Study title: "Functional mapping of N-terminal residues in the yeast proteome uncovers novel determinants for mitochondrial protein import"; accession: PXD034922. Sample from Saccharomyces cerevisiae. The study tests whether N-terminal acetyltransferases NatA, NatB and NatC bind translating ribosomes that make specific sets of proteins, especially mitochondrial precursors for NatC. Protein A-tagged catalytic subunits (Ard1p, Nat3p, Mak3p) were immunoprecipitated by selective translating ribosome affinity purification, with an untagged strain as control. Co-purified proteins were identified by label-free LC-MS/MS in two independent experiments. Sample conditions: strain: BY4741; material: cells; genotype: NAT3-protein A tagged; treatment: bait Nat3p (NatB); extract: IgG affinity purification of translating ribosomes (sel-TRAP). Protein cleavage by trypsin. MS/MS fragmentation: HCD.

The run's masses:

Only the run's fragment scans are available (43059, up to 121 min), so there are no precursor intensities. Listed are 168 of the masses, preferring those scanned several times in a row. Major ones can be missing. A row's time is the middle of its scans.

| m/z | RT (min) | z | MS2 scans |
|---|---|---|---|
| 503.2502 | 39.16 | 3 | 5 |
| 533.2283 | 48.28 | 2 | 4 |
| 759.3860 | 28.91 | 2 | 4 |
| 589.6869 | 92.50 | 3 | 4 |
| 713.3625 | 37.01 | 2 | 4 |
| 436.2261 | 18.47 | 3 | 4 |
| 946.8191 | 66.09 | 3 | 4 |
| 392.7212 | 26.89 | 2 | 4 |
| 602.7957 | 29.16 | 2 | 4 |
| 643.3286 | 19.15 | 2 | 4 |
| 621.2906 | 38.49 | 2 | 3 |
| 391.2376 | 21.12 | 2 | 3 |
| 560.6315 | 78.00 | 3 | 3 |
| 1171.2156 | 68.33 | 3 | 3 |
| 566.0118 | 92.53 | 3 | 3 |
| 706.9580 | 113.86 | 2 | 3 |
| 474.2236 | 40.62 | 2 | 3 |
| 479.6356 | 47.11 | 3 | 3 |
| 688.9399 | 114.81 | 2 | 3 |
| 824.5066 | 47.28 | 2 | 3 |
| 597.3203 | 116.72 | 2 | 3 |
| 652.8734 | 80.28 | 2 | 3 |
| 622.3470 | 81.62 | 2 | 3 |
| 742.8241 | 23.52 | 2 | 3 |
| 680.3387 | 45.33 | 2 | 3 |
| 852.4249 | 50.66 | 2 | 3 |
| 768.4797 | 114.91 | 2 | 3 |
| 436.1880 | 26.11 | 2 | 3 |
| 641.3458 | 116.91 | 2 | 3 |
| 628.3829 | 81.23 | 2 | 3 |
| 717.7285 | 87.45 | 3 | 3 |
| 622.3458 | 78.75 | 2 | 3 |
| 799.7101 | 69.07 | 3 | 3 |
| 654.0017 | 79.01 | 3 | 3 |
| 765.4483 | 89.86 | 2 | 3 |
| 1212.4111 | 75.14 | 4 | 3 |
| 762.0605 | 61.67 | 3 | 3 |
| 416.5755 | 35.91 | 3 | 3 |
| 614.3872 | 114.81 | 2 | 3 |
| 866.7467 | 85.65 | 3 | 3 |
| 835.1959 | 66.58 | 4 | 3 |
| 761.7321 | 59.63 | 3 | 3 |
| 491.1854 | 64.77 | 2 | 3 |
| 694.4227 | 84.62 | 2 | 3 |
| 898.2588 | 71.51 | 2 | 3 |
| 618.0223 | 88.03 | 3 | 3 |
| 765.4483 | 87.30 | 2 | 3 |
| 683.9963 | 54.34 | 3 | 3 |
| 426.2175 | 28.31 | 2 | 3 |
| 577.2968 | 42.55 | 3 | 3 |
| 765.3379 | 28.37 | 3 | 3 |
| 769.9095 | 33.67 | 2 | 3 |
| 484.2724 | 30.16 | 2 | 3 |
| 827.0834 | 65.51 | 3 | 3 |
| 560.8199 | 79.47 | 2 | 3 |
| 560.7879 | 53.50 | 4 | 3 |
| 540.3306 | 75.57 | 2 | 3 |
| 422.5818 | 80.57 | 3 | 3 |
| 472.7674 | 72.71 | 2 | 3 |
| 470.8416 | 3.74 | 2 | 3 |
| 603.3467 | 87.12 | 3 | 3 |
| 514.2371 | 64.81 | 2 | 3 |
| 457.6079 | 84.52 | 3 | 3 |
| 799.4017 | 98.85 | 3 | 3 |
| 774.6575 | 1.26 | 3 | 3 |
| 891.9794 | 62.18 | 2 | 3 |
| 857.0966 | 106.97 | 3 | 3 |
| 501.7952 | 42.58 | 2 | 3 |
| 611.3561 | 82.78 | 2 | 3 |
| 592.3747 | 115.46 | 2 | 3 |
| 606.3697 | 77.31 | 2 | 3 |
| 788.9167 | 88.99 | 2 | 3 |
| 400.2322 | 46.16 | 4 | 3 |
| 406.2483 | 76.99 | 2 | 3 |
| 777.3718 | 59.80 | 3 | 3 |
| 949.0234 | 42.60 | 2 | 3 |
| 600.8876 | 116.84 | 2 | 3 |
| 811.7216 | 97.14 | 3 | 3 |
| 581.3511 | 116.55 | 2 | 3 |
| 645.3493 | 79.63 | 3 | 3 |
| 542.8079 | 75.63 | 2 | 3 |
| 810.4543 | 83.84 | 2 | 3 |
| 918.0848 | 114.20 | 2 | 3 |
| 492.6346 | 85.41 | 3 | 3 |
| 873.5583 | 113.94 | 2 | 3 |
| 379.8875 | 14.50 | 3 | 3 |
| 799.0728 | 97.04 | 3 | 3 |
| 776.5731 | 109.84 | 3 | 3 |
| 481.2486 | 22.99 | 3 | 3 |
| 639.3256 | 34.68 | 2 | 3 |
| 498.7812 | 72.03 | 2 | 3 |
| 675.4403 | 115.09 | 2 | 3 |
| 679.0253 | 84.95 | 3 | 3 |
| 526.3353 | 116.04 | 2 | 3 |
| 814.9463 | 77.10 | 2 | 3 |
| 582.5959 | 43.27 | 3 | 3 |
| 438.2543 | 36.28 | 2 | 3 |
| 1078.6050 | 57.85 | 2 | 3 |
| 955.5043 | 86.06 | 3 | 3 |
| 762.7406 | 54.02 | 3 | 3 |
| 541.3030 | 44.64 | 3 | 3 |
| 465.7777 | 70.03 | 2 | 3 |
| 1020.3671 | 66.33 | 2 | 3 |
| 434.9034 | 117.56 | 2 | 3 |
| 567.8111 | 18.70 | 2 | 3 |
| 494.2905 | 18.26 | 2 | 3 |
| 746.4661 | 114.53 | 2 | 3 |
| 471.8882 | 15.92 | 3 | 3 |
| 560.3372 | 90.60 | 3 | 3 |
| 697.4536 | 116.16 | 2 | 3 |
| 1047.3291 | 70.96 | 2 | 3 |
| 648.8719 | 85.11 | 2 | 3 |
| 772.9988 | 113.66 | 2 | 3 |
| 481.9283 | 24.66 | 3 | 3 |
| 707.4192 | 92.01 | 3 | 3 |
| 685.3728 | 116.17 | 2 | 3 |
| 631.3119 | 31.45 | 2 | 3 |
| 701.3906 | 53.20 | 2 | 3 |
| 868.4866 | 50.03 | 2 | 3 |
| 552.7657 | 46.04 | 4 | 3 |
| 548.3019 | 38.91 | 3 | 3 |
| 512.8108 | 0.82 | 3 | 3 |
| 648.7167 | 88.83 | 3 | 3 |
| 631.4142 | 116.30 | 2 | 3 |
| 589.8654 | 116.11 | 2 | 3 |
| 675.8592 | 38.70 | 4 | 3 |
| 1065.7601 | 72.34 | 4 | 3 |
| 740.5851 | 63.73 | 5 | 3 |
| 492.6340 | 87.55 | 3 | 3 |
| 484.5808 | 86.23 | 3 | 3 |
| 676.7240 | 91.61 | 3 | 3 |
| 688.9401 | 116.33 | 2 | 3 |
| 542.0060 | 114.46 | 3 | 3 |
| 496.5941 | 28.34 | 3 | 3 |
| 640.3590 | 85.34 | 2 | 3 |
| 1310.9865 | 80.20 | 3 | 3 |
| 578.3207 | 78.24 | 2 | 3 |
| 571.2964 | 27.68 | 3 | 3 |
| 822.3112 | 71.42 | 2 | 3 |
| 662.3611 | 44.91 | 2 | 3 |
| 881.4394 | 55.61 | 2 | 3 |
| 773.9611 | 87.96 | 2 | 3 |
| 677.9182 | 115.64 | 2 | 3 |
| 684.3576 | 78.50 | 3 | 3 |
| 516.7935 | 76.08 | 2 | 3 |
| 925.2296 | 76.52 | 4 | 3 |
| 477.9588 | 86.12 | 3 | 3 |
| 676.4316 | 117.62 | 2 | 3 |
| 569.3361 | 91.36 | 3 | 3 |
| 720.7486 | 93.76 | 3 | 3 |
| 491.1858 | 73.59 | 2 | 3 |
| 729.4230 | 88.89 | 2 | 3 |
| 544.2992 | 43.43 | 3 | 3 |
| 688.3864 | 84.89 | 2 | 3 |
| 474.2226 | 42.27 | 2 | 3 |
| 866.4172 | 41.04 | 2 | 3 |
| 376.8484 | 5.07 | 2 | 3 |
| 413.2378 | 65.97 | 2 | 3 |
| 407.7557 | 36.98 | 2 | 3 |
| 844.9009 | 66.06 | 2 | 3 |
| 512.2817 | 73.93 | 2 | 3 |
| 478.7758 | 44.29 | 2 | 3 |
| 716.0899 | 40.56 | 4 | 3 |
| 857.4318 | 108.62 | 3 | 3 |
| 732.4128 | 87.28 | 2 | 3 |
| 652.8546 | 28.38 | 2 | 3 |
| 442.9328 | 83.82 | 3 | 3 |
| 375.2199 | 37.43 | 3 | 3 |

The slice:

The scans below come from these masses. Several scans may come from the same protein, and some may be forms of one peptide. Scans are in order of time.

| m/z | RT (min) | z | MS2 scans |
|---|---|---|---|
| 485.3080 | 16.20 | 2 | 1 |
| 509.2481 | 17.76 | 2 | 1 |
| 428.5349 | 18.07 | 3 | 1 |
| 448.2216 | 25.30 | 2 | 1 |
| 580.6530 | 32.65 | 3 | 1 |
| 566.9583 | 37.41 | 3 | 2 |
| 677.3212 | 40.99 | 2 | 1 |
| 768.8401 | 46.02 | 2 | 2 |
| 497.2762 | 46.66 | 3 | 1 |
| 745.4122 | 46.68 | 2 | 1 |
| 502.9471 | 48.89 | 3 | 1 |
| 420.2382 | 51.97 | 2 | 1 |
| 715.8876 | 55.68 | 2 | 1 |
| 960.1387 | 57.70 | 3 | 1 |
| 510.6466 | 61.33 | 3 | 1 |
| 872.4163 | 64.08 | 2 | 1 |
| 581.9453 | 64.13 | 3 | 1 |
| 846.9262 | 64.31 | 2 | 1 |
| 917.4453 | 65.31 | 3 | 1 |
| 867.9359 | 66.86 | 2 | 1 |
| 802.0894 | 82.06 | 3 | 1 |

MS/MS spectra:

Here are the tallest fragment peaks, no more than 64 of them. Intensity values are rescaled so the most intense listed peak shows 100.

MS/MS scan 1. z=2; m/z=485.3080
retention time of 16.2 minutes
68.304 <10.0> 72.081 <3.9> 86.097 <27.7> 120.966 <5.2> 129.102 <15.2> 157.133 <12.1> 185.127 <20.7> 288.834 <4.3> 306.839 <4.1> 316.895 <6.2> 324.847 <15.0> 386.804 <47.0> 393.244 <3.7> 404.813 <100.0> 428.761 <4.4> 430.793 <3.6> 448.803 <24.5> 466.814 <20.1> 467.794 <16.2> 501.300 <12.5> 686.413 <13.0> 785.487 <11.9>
Assignment: IAVGKPGISK
P(correct): 0.90
From: Nucleolar complex protein 14 (NOP14, Q99207)
Peak annotations: 86.097 [Imm-L/I] | 185.127 [b2] | 129.102 [y1-18] | 686.413 [y7] | 501.300 [y5] | 157.133 [a2] | 785.487 [y8] | 428.761 [y9^2+] | 72.081 [Imm-V] | 393.244 [y8^2+]

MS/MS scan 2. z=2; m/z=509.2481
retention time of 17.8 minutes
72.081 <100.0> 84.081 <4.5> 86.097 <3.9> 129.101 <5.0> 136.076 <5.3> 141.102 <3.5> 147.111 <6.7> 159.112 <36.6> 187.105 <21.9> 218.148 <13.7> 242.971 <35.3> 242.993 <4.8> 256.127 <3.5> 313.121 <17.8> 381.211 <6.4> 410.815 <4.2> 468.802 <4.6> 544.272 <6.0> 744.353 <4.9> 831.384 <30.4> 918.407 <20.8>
Assignment: VSSAEYYAK
P(correct): 0.99
From: Large ribosomal subunit protein uL13A (RPL16A, P26784)
Peak annotations: 72.081 [Imm-V] | 159.112 [a2] | 831.384 [y7] | 187.105 [b2] | 918.407 [y8] | 218.148 [y2] | 147.111 [y1] | 381.211 [y3] | 544.272 [y4] | 136.076 [Imm-Y] | 129.101 [y1-18] | 744.353 [y6] | 84.081 [Imm-K-17] | 256.127 [b3-18]

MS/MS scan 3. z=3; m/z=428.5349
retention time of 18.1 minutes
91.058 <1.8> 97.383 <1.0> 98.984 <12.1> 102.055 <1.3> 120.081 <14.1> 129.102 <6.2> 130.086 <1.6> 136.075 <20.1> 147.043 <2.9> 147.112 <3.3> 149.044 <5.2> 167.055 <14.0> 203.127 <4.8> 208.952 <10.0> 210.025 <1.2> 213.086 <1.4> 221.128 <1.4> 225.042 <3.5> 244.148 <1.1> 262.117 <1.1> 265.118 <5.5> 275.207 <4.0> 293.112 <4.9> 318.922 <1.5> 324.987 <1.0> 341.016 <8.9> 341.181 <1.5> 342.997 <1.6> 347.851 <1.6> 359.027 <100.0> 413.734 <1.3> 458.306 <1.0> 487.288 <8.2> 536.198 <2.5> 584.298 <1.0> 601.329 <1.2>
Assignment: YEENFNPDKK
P(correct): 0.99
From: Nucleolar complex protein 14 (NOP14, Q99207)
Peak annotations: 136.075 [Imm-Y] | 120.081 [Imm-F] | 487.288 [y4] | 129.102 [y1-18] | 265.118 [a2] | 293.112 [b2] | 275.207 [y2] | 147.112 [y1] | 536.198 [b4] | 130.086 [y1-17] | 341.181 [int PDK] | 102.055 [Imm-E] | 601.329 [y5] | 244.148 [y4^2+] | 584.298 [y5-17]

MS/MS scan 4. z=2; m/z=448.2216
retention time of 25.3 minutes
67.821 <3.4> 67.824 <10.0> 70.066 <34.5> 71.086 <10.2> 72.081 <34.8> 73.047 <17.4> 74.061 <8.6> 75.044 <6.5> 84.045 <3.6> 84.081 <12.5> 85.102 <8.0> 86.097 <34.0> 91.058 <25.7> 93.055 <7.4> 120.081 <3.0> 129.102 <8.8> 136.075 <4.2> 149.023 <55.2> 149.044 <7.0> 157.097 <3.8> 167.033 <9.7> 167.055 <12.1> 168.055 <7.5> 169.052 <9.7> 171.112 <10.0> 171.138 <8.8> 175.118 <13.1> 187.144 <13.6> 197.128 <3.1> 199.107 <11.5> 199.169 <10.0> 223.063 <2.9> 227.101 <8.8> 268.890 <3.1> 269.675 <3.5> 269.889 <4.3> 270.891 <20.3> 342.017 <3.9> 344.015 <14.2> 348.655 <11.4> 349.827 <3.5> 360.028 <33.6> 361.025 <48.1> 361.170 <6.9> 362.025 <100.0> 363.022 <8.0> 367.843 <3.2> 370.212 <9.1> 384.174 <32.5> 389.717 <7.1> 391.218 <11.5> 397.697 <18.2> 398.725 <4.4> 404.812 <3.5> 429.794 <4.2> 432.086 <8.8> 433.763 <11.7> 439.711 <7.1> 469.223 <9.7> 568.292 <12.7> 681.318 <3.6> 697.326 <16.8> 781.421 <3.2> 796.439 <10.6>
Assignment: TPEVYMR
P(correct): 0.99
From: SWI/SNF complex subunit SWI3 (SWI3, P32591)
Peak annotations: 72.081 [Imm-V] | 70.066 [Imm-P] | 397.697 [y6^2+] | 697.326 [y5] | 175.118 [y1] | 568.292 [y4] | 199.107 [b2] | 171.112 [a2] | 469.223 [y3] | 74.061 [a1] | 439.711 [p-17^2+] | 136.075 [Imm-Y] | 84.045 [Imm-E-18]

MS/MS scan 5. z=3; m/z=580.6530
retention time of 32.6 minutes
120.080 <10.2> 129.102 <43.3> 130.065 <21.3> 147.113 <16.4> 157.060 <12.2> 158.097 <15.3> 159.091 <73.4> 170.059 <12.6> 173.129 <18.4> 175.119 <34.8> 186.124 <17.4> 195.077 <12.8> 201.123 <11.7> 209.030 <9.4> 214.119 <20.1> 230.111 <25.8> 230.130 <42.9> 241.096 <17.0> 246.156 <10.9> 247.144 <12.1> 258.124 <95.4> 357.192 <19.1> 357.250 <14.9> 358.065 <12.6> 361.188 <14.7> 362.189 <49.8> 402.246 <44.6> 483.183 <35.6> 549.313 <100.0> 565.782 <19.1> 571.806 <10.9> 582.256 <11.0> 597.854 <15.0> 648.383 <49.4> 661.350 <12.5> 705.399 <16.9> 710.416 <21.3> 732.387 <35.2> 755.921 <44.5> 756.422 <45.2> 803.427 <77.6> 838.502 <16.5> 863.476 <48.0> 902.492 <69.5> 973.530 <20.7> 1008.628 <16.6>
Assignment: TQTGSAWGIKPQQPIK
P(correct): 0.99
From: SMY2 homolog 2 (SYH1, Q02875)
Peak annotations: 159.091 [Imm-W] | 756.422 [y14^2+ isotope] | 755.921 [y14^2+] | 129.102 [y1-18] | 230.111 [b2] | 710.416 [y6] | 705.399 [y13^2+] | 1008.628 [y9] | 838.502 [y7] | 147.113 [y1] | 597.854 [y10^2+] | 357.250 [y3]
Apparently also in the isolation window: WAVAASQAVEK [z=2] - 258.124 [b2] | 357.192 [b3] | 661.350 [y6] | 732.387 [y7] | 803.427 [y8] | 902.492 [y9] | 973.530 [y10]

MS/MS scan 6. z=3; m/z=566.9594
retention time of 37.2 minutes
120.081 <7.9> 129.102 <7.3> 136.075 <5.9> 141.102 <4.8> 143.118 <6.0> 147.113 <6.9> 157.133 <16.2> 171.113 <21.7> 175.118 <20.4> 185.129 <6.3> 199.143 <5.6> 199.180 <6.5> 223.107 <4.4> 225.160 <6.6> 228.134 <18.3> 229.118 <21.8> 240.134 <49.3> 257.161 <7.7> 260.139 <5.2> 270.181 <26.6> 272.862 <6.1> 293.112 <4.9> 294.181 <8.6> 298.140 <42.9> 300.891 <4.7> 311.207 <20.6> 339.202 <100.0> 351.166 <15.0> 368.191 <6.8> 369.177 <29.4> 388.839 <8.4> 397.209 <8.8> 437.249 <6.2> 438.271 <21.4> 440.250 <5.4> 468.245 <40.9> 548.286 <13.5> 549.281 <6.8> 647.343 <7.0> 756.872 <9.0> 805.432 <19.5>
Assignment: no reliable match

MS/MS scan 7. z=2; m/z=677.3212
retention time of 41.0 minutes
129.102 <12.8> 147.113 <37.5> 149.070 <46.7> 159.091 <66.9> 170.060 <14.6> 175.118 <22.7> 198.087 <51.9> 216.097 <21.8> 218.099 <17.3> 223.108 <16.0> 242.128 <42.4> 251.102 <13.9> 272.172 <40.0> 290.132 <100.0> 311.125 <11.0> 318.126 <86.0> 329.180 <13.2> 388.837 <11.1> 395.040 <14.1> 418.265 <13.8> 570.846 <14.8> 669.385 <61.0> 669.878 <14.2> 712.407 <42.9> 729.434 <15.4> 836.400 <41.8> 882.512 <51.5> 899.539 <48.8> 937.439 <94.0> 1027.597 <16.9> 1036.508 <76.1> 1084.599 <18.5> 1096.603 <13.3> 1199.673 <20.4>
Assignment: WMVTSSEDGTIK
P(correct): 0.90
From: Target of rapamycin complex subunit LST8 (LST8, P41318)
Peak annotations: 290.132 [a2] | 937.439 [y9] | 318.126 [b2] | 1036.508 [y10] | 159.091 [Imm-W] | 836.400 [y8] | 147.113 [y1] | 418.265 [y4] | 129.102 [y1-18]

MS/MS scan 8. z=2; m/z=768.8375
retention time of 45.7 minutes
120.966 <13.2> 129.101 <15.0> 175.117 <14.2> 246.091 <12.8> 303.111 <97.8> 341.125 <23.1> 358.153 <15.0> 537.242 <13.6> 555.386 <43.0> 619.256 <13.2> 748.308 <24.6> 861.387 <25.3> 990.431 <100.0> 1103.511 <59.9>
Assignment: MNGMIELEEGEER
P(correct): 0.99
From: Nucleolar complex protein 14 (NOP14, Q99207)
Peak annotations: 990.431 [y8] | 303.111 [b3] | 1103.511 [y9] | 861.387 [y7] | 748.308 [y6] | 175.117 [y1] | 619.256 [y5] | 246.091 [b2]

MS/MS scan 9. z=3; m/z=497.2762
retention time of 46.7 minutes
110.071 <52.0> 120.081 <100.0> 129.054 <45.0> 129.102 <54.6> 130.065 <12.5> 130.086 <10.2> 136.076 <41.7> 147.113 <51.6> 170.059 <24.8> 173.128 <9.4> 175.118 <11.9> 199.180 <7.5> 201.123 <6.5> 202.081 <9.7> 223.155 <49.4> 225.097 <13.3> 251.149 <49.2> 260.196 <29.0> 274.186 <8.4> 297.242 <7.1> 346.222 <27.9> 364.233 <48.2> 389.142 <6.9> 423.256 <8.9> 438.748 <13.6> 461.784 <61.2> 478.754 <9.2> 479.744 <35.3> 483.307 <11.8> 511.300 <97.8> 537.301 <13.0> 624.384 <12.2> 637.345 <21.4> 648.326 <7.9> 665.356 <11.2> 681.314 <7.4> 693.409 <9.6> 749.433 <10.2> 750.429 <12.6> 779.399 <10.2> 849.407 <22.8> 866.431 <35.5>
Assignment: HIIFLSNQNYLK
P(correct): 0.99
From: Nucleolar complex protein 14 (NOP14, Q99207)
Peak annotations: 120.081 [Imm-F] | 511.300 [b4] | 129.102 [y1-18] | 110.071 [Imm-H] | 147.113 [y1] | 223.155 [a2] | 251.149 [b2] | 364.233 [b3] | 136.076 [Imm-Y] | 866.431 [y7] | 260.196 [y2] | 346.222 [b3-18] | 849.407 [y7-17] | 537.301 [y4] | 624.384 [b5] | 483.307 [a4] | 665.356 [y5] | 779.399 [y6] | 130.086 [y1-17] | 202.081 [int SN] | 693.409 [b6-18] | 173.128 [int LS-28] | 423.256 [y3] | 648.326 [y5-17] | 201.123 [int LS]

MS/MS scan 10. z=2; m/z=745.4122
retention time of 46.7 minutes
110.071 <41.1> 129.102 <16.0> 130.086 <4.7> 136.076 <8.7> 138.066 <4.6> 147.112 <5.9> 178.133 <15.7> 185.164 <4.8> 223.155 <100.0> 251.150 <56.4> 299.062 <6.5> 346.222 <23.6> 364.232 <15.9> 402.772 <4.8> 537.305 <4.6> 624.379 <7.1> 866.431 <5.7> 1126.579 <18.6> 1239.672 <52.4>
The same neutral mass as scan 9, at another charge and at about the same time. Recurring here: that scan's b2, b3, b5, y1, y4 and y7.
Assignment: HIIFLSNQNYLK
P(correct): 0.90
From: Nucleolar complex protein 14 (NOP14, Q99207)
Peak annotations: 223.155 [a2] | 251.150 [b2] | 1239.672 [y10] | 110.071 [Imm-H] | 346.222 [b3-18] | 1126.579 [y9] | 129.102 [y1-18] | 364.232 [b3] | 136.076 [Imm-Y] | 624.379 [b5] | 147.112 [y1] | 866.431 [y7] | 130.086 [y1-17] | 537.305 [y4]

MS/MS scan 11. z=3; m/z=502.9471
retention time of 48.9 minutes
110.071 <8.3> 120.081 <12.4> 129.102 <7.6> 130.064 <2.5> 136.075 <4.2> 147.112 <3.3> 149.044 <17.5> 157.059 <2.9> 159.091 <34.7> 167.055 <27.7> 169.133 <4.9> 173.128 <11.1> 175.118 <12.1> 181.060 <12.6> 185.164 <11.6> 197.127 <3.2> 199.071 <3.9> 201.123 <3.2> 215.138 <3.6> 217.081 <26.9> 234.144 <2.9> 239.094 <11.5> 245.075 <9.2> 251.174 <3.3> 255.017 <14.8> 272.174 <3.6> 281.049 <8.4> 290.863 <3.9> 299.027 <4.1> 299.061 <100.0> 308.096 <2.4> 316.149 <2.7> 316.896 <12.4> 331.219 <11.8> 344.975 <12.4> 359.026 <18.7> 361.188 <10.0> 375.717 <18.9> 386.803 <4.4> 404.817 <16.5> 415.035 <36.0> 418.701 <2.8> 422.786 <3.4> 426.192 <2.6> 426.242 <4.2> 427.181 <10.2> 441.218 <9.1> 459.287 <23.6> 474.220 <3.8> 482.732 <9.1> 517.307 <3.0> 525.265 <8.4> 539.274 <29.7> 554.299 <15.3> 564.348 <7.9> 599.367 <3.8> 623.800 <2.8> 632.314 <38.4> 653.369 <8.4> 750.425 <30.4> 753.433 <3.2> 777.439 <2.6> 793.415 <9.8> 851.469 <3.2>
Assignment: QSLDVLTPVLHER
P(correct): 0.99
From: SAGA complex/NuA4 acetyltransferase complex subunit TRA1 (TRA1, P38811)
Peak annotations: 750.425 [y6] | 375.717 [y6^2+] | 554.299 [y4] | 175.118 [y1] | 427.181 [b4-17] | 441.218 [y3] | 525.265 [b5-18] | 653.369 [y5] | 110.071 [Imm-H] | 426.242 [y7^2+] | 199.071 [b2-17] | 851.469 [y7] | 426.192 [b4-18]

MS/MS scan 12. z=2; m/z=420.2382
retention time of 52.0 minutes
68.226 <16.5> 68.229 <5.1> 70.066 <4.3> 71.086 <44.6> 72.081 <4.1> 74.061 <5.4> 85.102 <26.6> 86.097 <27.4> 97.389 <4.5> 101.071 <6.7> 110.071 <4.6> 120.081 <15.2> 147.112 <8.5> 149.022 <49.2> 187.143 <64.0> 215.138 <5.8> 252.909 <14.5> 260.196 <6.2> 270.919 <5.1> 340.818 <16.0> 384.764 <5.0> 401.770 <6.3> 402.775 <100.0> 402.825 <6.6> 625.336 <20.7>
Assignment: TLMSFLK
P(correct): 0.85
From: SAGA complex/NuA4 acetyltransferase complex subunit TRA1 (TRA1, P38811)
Peak annotations: 187.143 [a2] | 86.097 [Imm-L/I] | 625.336 [y5] | 120.081 [Imm-F] | 147.112 [y1] | 260.196 [y2] | 215.138 [b2] | 74.061 [a1]

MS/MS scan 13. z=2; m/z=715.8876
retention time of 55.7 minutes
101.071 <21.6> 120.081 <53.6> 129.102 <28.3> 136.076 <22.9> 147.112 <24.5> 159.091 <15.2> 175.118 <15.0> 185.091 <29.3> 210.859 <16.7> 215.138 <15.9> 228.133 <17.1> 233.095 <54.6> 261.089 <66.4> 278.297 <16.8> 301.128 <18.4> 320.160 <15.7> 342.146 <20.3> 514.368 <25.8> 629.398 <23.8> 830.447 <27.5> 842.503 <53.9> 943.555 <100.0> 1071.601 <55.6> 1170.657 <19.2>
Assignment: EMVQTNVDLIIR
P(correct): 0.99
From: SAGA complex/NuA4 acetyltransferase complex subunit TRA1 (TRA1, P38811)
Peak annotations: 943.555 [y8] | 261.089 [b2] | 1071.601 [y9] | 233.095 [a2] | 842.503 [y7] | 514.368 [y4] | 629.398 [y5] | 101.071 [Imm-Q] | 342.146 [b3-18] | 228.133 [int VQ] | 175.118 [y1]

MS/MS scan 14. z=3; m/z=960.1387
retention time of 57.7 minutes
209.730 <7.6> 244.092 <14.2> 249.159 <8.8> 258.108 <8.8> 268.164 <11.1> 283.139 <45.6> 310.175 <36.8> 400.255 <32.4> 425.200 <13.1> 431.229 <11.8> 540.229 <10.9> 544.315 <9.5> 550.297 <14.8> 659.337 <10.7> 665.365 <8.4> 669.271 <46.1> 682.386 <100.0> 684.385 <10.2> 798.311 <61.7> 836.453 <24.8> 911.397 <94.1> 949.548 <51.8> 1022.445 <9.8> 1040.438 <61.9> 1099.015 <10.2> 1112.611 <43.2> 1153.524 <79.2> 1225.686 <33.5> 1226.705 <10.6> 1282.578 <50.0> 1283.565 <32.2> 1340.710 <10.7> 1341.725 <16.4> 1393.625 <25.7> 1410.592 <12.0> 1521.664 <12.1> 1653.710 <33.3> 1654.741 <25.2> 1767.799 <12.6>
Assignment: KLSAPGQPGLYIDQQELELEEDDYK
P(correct): 0.99
From: Transposon Ty1-JR2 Gag-Pol polyprotein (TY1B-JR2, P47100) (or a close relative)
Peak annotations: 682.386 [b7] | 911.397 [y7] | 1153.524 [y9] | 1040.438 [y8] | 798.311 [y6] | 949.548 [b10] | 1282.578 [y10] | 669.271 [y5] | 283.139 [int PGQ] | 1112.611 [b11] | 310.175 [y2] | 1225.686 [b12] | 1653.710 [y13] | 400.255 [b4] | 836.453 [b9] | 550.297 [int PGQPGL] | 244.092 [int DQ] | 425.200 [y3] | 1521.664 [y12-17] | 431.229 [int PGLY] | 268.164 [int PGL] | 540.229 [y4] | 1340.710 [b13] | 659.337 [int PGLYID] | 1099.015 [y18^2+] | 1022.445 [y8-18] | 544.315 [int PGLYI] | 249.159 [b5^2+] | 258.108 [int QE] | 665.365 [b7-17]

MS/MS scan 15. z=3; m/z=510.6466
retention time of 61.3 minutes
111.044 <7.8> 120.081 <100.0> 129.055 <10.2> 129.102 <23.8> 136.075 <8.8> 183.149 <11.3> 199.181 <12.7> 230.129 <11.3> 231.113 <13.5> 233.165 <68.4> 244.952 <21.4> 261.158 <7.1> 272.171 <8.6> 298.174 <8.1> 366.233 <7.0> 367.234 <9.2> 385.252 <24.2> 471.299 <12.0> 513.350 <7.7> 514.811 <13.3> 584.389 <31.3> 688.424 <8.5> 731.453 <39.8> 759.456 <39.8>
Assignment: QFLLSPIFAKPLR
P(correct): 0.99
From: SAGA complex/NuA4 acetyltransferase complex subunit TRA1 (TRA1, P38811)
Peak annotations: 120.081 [Imm-F] | 233.165 [int FL-28] | 731.453 [y6] | 584.389 [y5] | 385.252 [y3] | 514.811 [y9^2+] | 471.299 [y8^2+] | 298.174 [int LSP] | 513.350 [y4] | 261.158 [int FL] | 366.233 [y6^2+]

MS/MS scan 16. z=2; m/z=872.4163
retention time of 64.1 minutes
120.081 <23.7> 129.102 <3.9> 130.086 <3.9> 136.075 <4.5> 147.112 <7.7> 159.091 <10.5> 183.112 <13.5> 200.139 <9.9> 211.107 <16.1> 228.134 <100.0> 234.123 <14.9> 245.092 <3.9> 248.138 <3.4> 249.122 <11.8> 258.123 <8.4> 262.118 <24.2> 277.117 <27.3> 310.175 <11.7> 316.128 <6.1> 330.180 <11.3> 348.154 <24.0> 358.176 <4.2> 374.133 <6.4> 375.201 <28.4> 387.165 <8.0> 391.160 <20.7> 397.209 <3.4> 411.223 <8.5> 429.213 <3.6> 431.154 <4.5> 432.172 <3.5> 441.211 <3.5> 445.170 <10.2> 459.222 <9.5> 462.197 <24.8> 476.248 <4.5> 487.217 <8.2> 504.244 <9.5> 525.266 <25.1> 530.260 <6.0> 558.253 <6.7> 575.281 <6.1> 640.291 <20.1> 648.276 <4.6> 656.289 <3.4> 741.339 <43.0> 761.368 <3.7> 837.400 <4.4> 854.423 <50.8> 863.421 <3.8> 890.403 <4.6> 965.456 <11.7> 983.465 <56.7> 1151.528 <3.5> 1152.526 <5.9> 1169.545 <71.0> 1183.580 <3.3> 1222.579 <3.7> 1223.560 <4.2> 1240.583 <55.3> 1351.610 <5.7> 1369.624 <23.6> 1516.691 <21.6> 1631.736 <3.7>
Assignment: INFEAWELTDNTYK
P(correct): 0.99
From: Suppressor protein SRP40 (SRP40, P32583)
Peak annotations: 228.134 [b2] | 1169.545 [y9] | 983.465 [y8] | 1240.583 [y10] | 854.423 [y7] | 741.339 [y6] | 375.201 [b3] | 277.117 [int FE] | 525.266 [y4] | 462.197 [int NFEA] | 262.118 [int NF] | 348.154 [int FEA] | 120.081 [Imm-F] | 1369.624 [y11] | 1516.691 [y12] | 391.160 [int NFE] | 640.291 [y5] | 211.107 [b2-17] | 234.123 [int NF-28] | 249.122 [int FE-28] | 310.175 [y2] | 965.456 [y8-18] | 159.091 [Imm-W] | 200.139 [a2] | 504.244 [b4] | 411.223 [y3] | 258.123 [int AW] | 487.217 [b4-17] | 387.165 [int EAW] | 147.112 [y1] | 558.253 [b5-17] | 575.281 [b5] | 316.128 [int WE] | 530.260 [int WELT] | 1152.526 [y9-17] | 1351.610 [y11-18] | 890.403 [b7] | 136.075 [Imm-Y] | 476.248 [a4] | 837.400 [y7-17] | 1223.560 [y10-17] | 358.176 [b3-17] | 130.086 [y1-17] | 129.102 [y1-18] | 1222.579 [y10-18] | 429.213 [int WEL] | 432.172 [int TDNT] | 1151.528 [y9-18]

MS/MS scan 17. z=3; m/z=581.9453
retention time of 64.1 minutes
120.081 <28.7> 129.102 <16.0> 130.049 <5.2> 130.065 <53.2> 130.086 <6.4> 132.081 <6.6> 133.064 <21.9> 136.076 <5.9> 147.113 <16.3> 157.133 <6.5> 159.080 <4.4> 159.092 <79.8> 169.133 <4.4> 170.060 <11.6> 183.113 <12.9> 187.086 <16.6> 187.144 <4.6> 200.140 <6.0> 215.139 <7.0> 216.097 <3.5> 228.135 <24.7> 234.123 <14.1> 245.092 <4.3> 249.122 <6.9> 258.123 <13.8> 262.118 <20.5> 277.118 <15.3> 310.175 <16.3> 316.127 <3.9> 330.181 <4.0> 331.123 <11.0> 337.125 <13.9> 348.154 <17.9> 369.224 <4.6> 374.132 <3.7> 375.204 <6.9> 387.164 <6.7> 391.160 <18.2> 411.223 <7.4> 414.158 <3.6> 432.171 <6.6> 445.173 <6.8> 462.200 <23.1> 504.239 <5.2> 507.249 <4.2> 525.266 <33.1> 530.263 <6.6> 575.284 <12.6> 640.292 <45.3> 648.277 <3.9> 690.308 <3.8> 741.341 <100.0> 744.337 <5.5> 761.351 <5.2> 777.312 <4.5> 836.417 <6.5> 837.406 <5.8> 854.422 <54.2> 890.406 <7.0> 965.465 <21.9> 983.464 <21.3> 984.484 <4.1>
The same neutral mass as scan 16, at another charge and at about the same time. Shared peaks include scan 16's y1, y2, y3, y4, y5, y6, y7 and y8.
Assignment: INFEAWELTDNTYK
P(correct): 0.99
From: Suppressor protein SRP40 (SRP40, P32583)
Peak annotations: 741.341 [y6] | 159.092 [Imm-W] | 854.422 [y7] | 640.292 [y5] | 525.266 [y4] | 120.081 [Imm-F] | 228.135 [b2] | 462.200 [int NFEA] | 965.465 [y8-18] | 983.464 [y8] | 262.118 [int NF] | 391.160 [int NFE] | 348.154 [int FEA] | 310.175 [y2] | 147.113 [y1] | 129.102 [y1-18] | 277.118 [int FE] | 234.123 [int NF-28] | 258.123 [int AW] | 575.284 [b5] | 331.123 [int TDN] | 411.223 [y3] | 890.406 [b7] | 215.139 [int LT] | 249.122 [int FE-28] | 375.204 [b3] | 387.164 [int EAW] | 530.263 [int WELT] | 432.171 [int TDNT] | 836.417 [y7-18] | 130.086 [y1-17] | 200.140 [a2] | 136.076 [Imm-Y] | 837.406 [y7-17] | 744.337 [b6-17] | 761.351 [b6] | 504.239 [b4] | 187.144 [int LT-28] | 507.249 [y4-18] | 316.127 [int WE] | 216.097 [int NT]

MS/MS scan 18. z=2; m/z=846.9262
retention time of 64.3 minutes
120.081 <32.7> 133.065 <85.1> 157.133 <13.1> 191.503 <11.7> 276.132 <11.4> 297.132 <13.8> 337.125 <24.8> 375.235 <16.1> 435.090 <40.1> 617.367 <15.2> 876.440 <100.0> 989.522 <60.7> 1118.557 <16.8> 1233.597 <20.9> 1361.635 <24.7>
Assignment: ALFGADELGSDEISIR
P(correct): 0.90
From: Inositol hexakisphosphate and diphosphoinositol-pentakisphosphate kinase (VIP1, Q06685)
Peak annotations: 876.440 [y8] | 989.522 [y9] | 120.081 [Imm-F] | 1361.635 [y13] | 1233.597 [y11] | 1118.557 [y10] | 375.235 [y3] | 617.367 [y5] | 157.133 [a2] | 276.132 [int FGA]

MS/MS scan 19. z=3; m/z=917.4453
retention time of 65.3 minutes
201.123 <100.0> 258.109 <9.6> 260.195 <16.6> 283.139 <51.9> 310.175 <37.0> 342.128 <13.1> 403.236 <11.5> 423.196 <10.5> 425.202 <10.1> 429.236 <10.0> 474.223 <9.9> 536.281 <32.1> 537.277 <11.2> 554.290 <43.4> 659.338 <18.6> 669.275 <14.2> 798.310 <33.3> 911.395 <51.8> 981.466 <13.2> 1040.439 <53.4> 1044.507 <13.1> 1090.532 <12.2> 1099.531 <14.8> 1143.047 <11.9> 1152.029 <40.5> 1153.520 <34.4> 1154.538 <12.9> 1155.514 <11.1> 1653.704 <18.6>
Against scan 14, the neutral mass is about 128.08 Da lighter. Shared peaks include that scan's y2, y3, y5, y6, y7, y8, y9 and y13.
Assignment: LSAPGQPGLYIDQQELELEEDDYK
P(correct): 0.90
From: Transposon Ty1-JR2 Gag-Pol polyprotein (TY1B-JR2, P47100) (or a close relative)
Peak annotations: 201.123 [b2] | 1040.439 [y8] | 283.139 [int PGQ] | 911.395 [y7] | 554.290 [b6] | 310.175 [y2] | 1153.520 [y9] | 798.310 [y6] | 536.281 [b6-18] | 1653.704 [y13] | 659.338 [int PGLYID] | 669.275 [y5] | 425.202 [y3] | 258.109 [int QE]

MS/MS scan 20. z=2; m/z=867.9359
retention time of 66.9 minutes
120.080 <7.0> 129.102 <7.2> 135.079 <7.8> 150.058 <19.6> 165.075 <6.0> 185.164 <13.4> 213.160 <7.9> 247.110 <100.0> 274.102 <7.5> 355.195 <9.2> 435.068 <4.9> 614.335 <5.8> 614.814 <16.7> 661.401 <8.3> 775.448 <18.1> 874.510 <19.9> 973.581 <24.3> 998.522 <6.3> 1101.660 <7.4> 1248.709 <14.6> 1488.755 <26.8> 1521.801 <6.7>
Assignment: TPGVMKPGMVFTIEPM
P(correct): 0.90
From: Methionine aminopeptidase 1 (MAP1, Q01662)
Peak annotations: 247.110 [y2] | 1488.755 [b14] | 150.058 [y1] | 614.814 [b12-18^2+] | 355.195 [b4] | 120.080 [Imm-F] | 998.522 [b10] | 614.335 [b6]

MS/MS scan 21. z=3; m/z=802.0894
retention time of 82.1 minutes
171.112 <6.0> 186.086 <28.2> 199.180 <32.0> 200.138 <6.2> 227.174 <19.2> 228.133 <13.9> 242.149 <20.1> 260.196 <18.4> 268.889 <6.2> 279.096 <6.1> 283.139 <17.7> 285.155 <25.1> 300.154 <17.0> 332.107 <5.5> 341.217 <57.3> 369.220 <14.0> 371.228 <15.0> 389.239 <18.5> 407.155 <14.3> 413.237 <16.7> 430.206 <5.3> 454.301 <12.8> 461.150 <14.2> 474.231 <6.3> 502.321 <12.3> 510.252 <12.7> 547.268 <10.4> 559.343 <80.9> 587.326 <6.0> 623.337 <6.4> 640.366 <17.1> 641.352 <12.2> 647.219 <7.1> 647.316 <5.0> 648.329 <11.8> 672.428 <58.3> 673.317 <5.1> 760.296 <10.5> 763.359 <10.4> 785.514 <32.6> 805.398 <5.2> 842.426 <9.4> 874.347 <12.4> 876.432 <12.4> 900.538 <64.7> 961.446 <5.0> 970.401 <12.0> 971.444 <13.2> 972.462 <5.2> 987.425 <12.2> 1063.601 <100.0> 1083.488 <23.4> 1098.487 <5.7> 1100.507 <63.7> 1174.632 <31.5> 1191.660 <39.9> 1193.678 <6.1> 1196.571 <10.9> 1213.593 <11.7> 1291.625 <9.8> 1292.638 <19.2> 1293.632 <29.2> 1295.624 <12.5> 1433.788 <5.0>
Assignment: IINLGESDEEIQYDILGLEIK
P(correct): 0.99
From: Transposon Ty1-JR2 Gag-Pol polyprotein (TY1B-JR2, P47100) (or a close relative)
Peak annotations: 1063.601 [y9] | 559.343 [y5] | 900.538 [y8] | 1100.507 [b10] | 672.428 [y6] | 341.217 [b3] | 1191.660 [y10] | 785.514 [y7] | 199.180 [a2] | 1174.632 [y10-17] | 1083.488 [b10-17] | 242.149 [int IQ] | 227.174 [b2] | 389.239 [y3] | 260.196 [y2] | 640.366 [b6] | 300.154 [int LGE] | 413.237 [int LGLE] | 371.228 [y3-18] | 407.155 [int QYD] | 461.150 [int ESDE] | 228.133 [int IN] | 454.301 [b4] | 502.321 [y4] | 1213.593 [b11] | 1196.571 [b11-17] | 842.426 [b8] | 623.337 [b6-17] | 200.138 [int IN-28] | 279.096 [int YD] | 587.326 [y10-18^2+] | 171.112 [int LG] | 332.107 [int ESD] | 1433.788 [y12]
Apparently also in the isolation window: ANVISYFGDLLIHADDLPSDTK [z=3] - 186.086 [b2] | 285.155 [b3] | 547.268 [y5] | 648.329 [b6] | 961.446 [y9]

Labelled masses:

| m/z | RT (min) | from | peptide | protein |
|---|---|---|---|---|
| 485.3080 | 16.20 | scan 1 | IAVGKPGISK | NOP14 |
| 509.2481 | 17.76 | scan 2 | VSSAEYYAK | RPL16A |
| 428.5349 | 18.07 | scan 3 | YEENFNPDKK | NOP14 |
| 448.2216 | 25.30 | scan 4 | TPEVYMR | SWI3 |
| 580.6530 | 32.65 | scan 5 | TQTGSAWGIKPQQPIK | SYH1 |
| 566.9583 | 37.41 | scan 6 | no label | - |
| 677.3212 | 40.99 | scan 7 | WMVTSSEDGTIK | LST8 |
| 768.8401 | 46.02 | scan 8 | MNGMIELEEGEER | NOP14 |
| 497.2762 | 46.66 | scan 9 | HIIFLSNQNYLK | NOP14 |
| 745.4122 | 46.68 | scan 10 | HIIFLSNQNYLK | NOP14 |
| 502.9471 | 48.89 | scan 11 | QSLDVLTPVLHER | TRA1 |
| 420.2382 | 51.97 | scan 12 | TLMSFLK | TRA1 |
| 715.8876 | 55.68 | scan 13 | EMVQTNVDLIIR | TRA1 |
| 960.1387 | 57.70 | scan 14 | KLSAPGQPGLYIDQQELELEEDDYK | TY1B-JR2 (or a close relative) |
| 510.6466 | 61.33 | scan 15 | QFLLSPIFAKPLR | TRA1 |
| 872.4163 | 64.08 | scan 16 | INFEAWELTDNTYK | SRP40 |
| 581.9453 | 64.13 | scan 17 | INFEAWELTDNTYK | SRP40 |
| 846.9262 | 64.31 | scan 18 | ALFGADELGSDEISIR | VIP1 |
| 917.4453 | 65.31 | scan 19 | LSAPGQPGLYIDQQELELEEDDYK | TY1B-JR2 (or a close relative) |
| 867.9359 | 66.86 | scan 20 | TPGVMKPGMVFTIEPM | MAP1 |
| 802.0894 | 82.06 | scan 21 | IINLGESDEEIQYDILGLEIK | TY1B-JR2 (or a close relative) |

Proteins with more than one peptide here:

- Scans 1, 3, 8, 9 and 10: 4 peptides of Nucleolar complex protein 14 (NOP14, Q99207). These scans cover residues 79-88, 314-326, 432-443 and 717-726 of its 810 residues.
- Scans 11, 12, 13 and 15: 4 peptides of SAGA complex/NuA4 acetyltransferase complex subunit TRA1 (TRA1, P38811). These scans cover residues 589-595, 1331-1343, 1944-1956 and 3690-3701 of its 3744 residues.
- Scans 14, 19 and 21: 3 peptides of Transposon Ty1-JR2 Gag-Pol polyprotein (TY1B-JR2, P47100). These scans cover residues 1454-1474 and 1506-1530 of its 1755 residues. Each could also come from a close relative.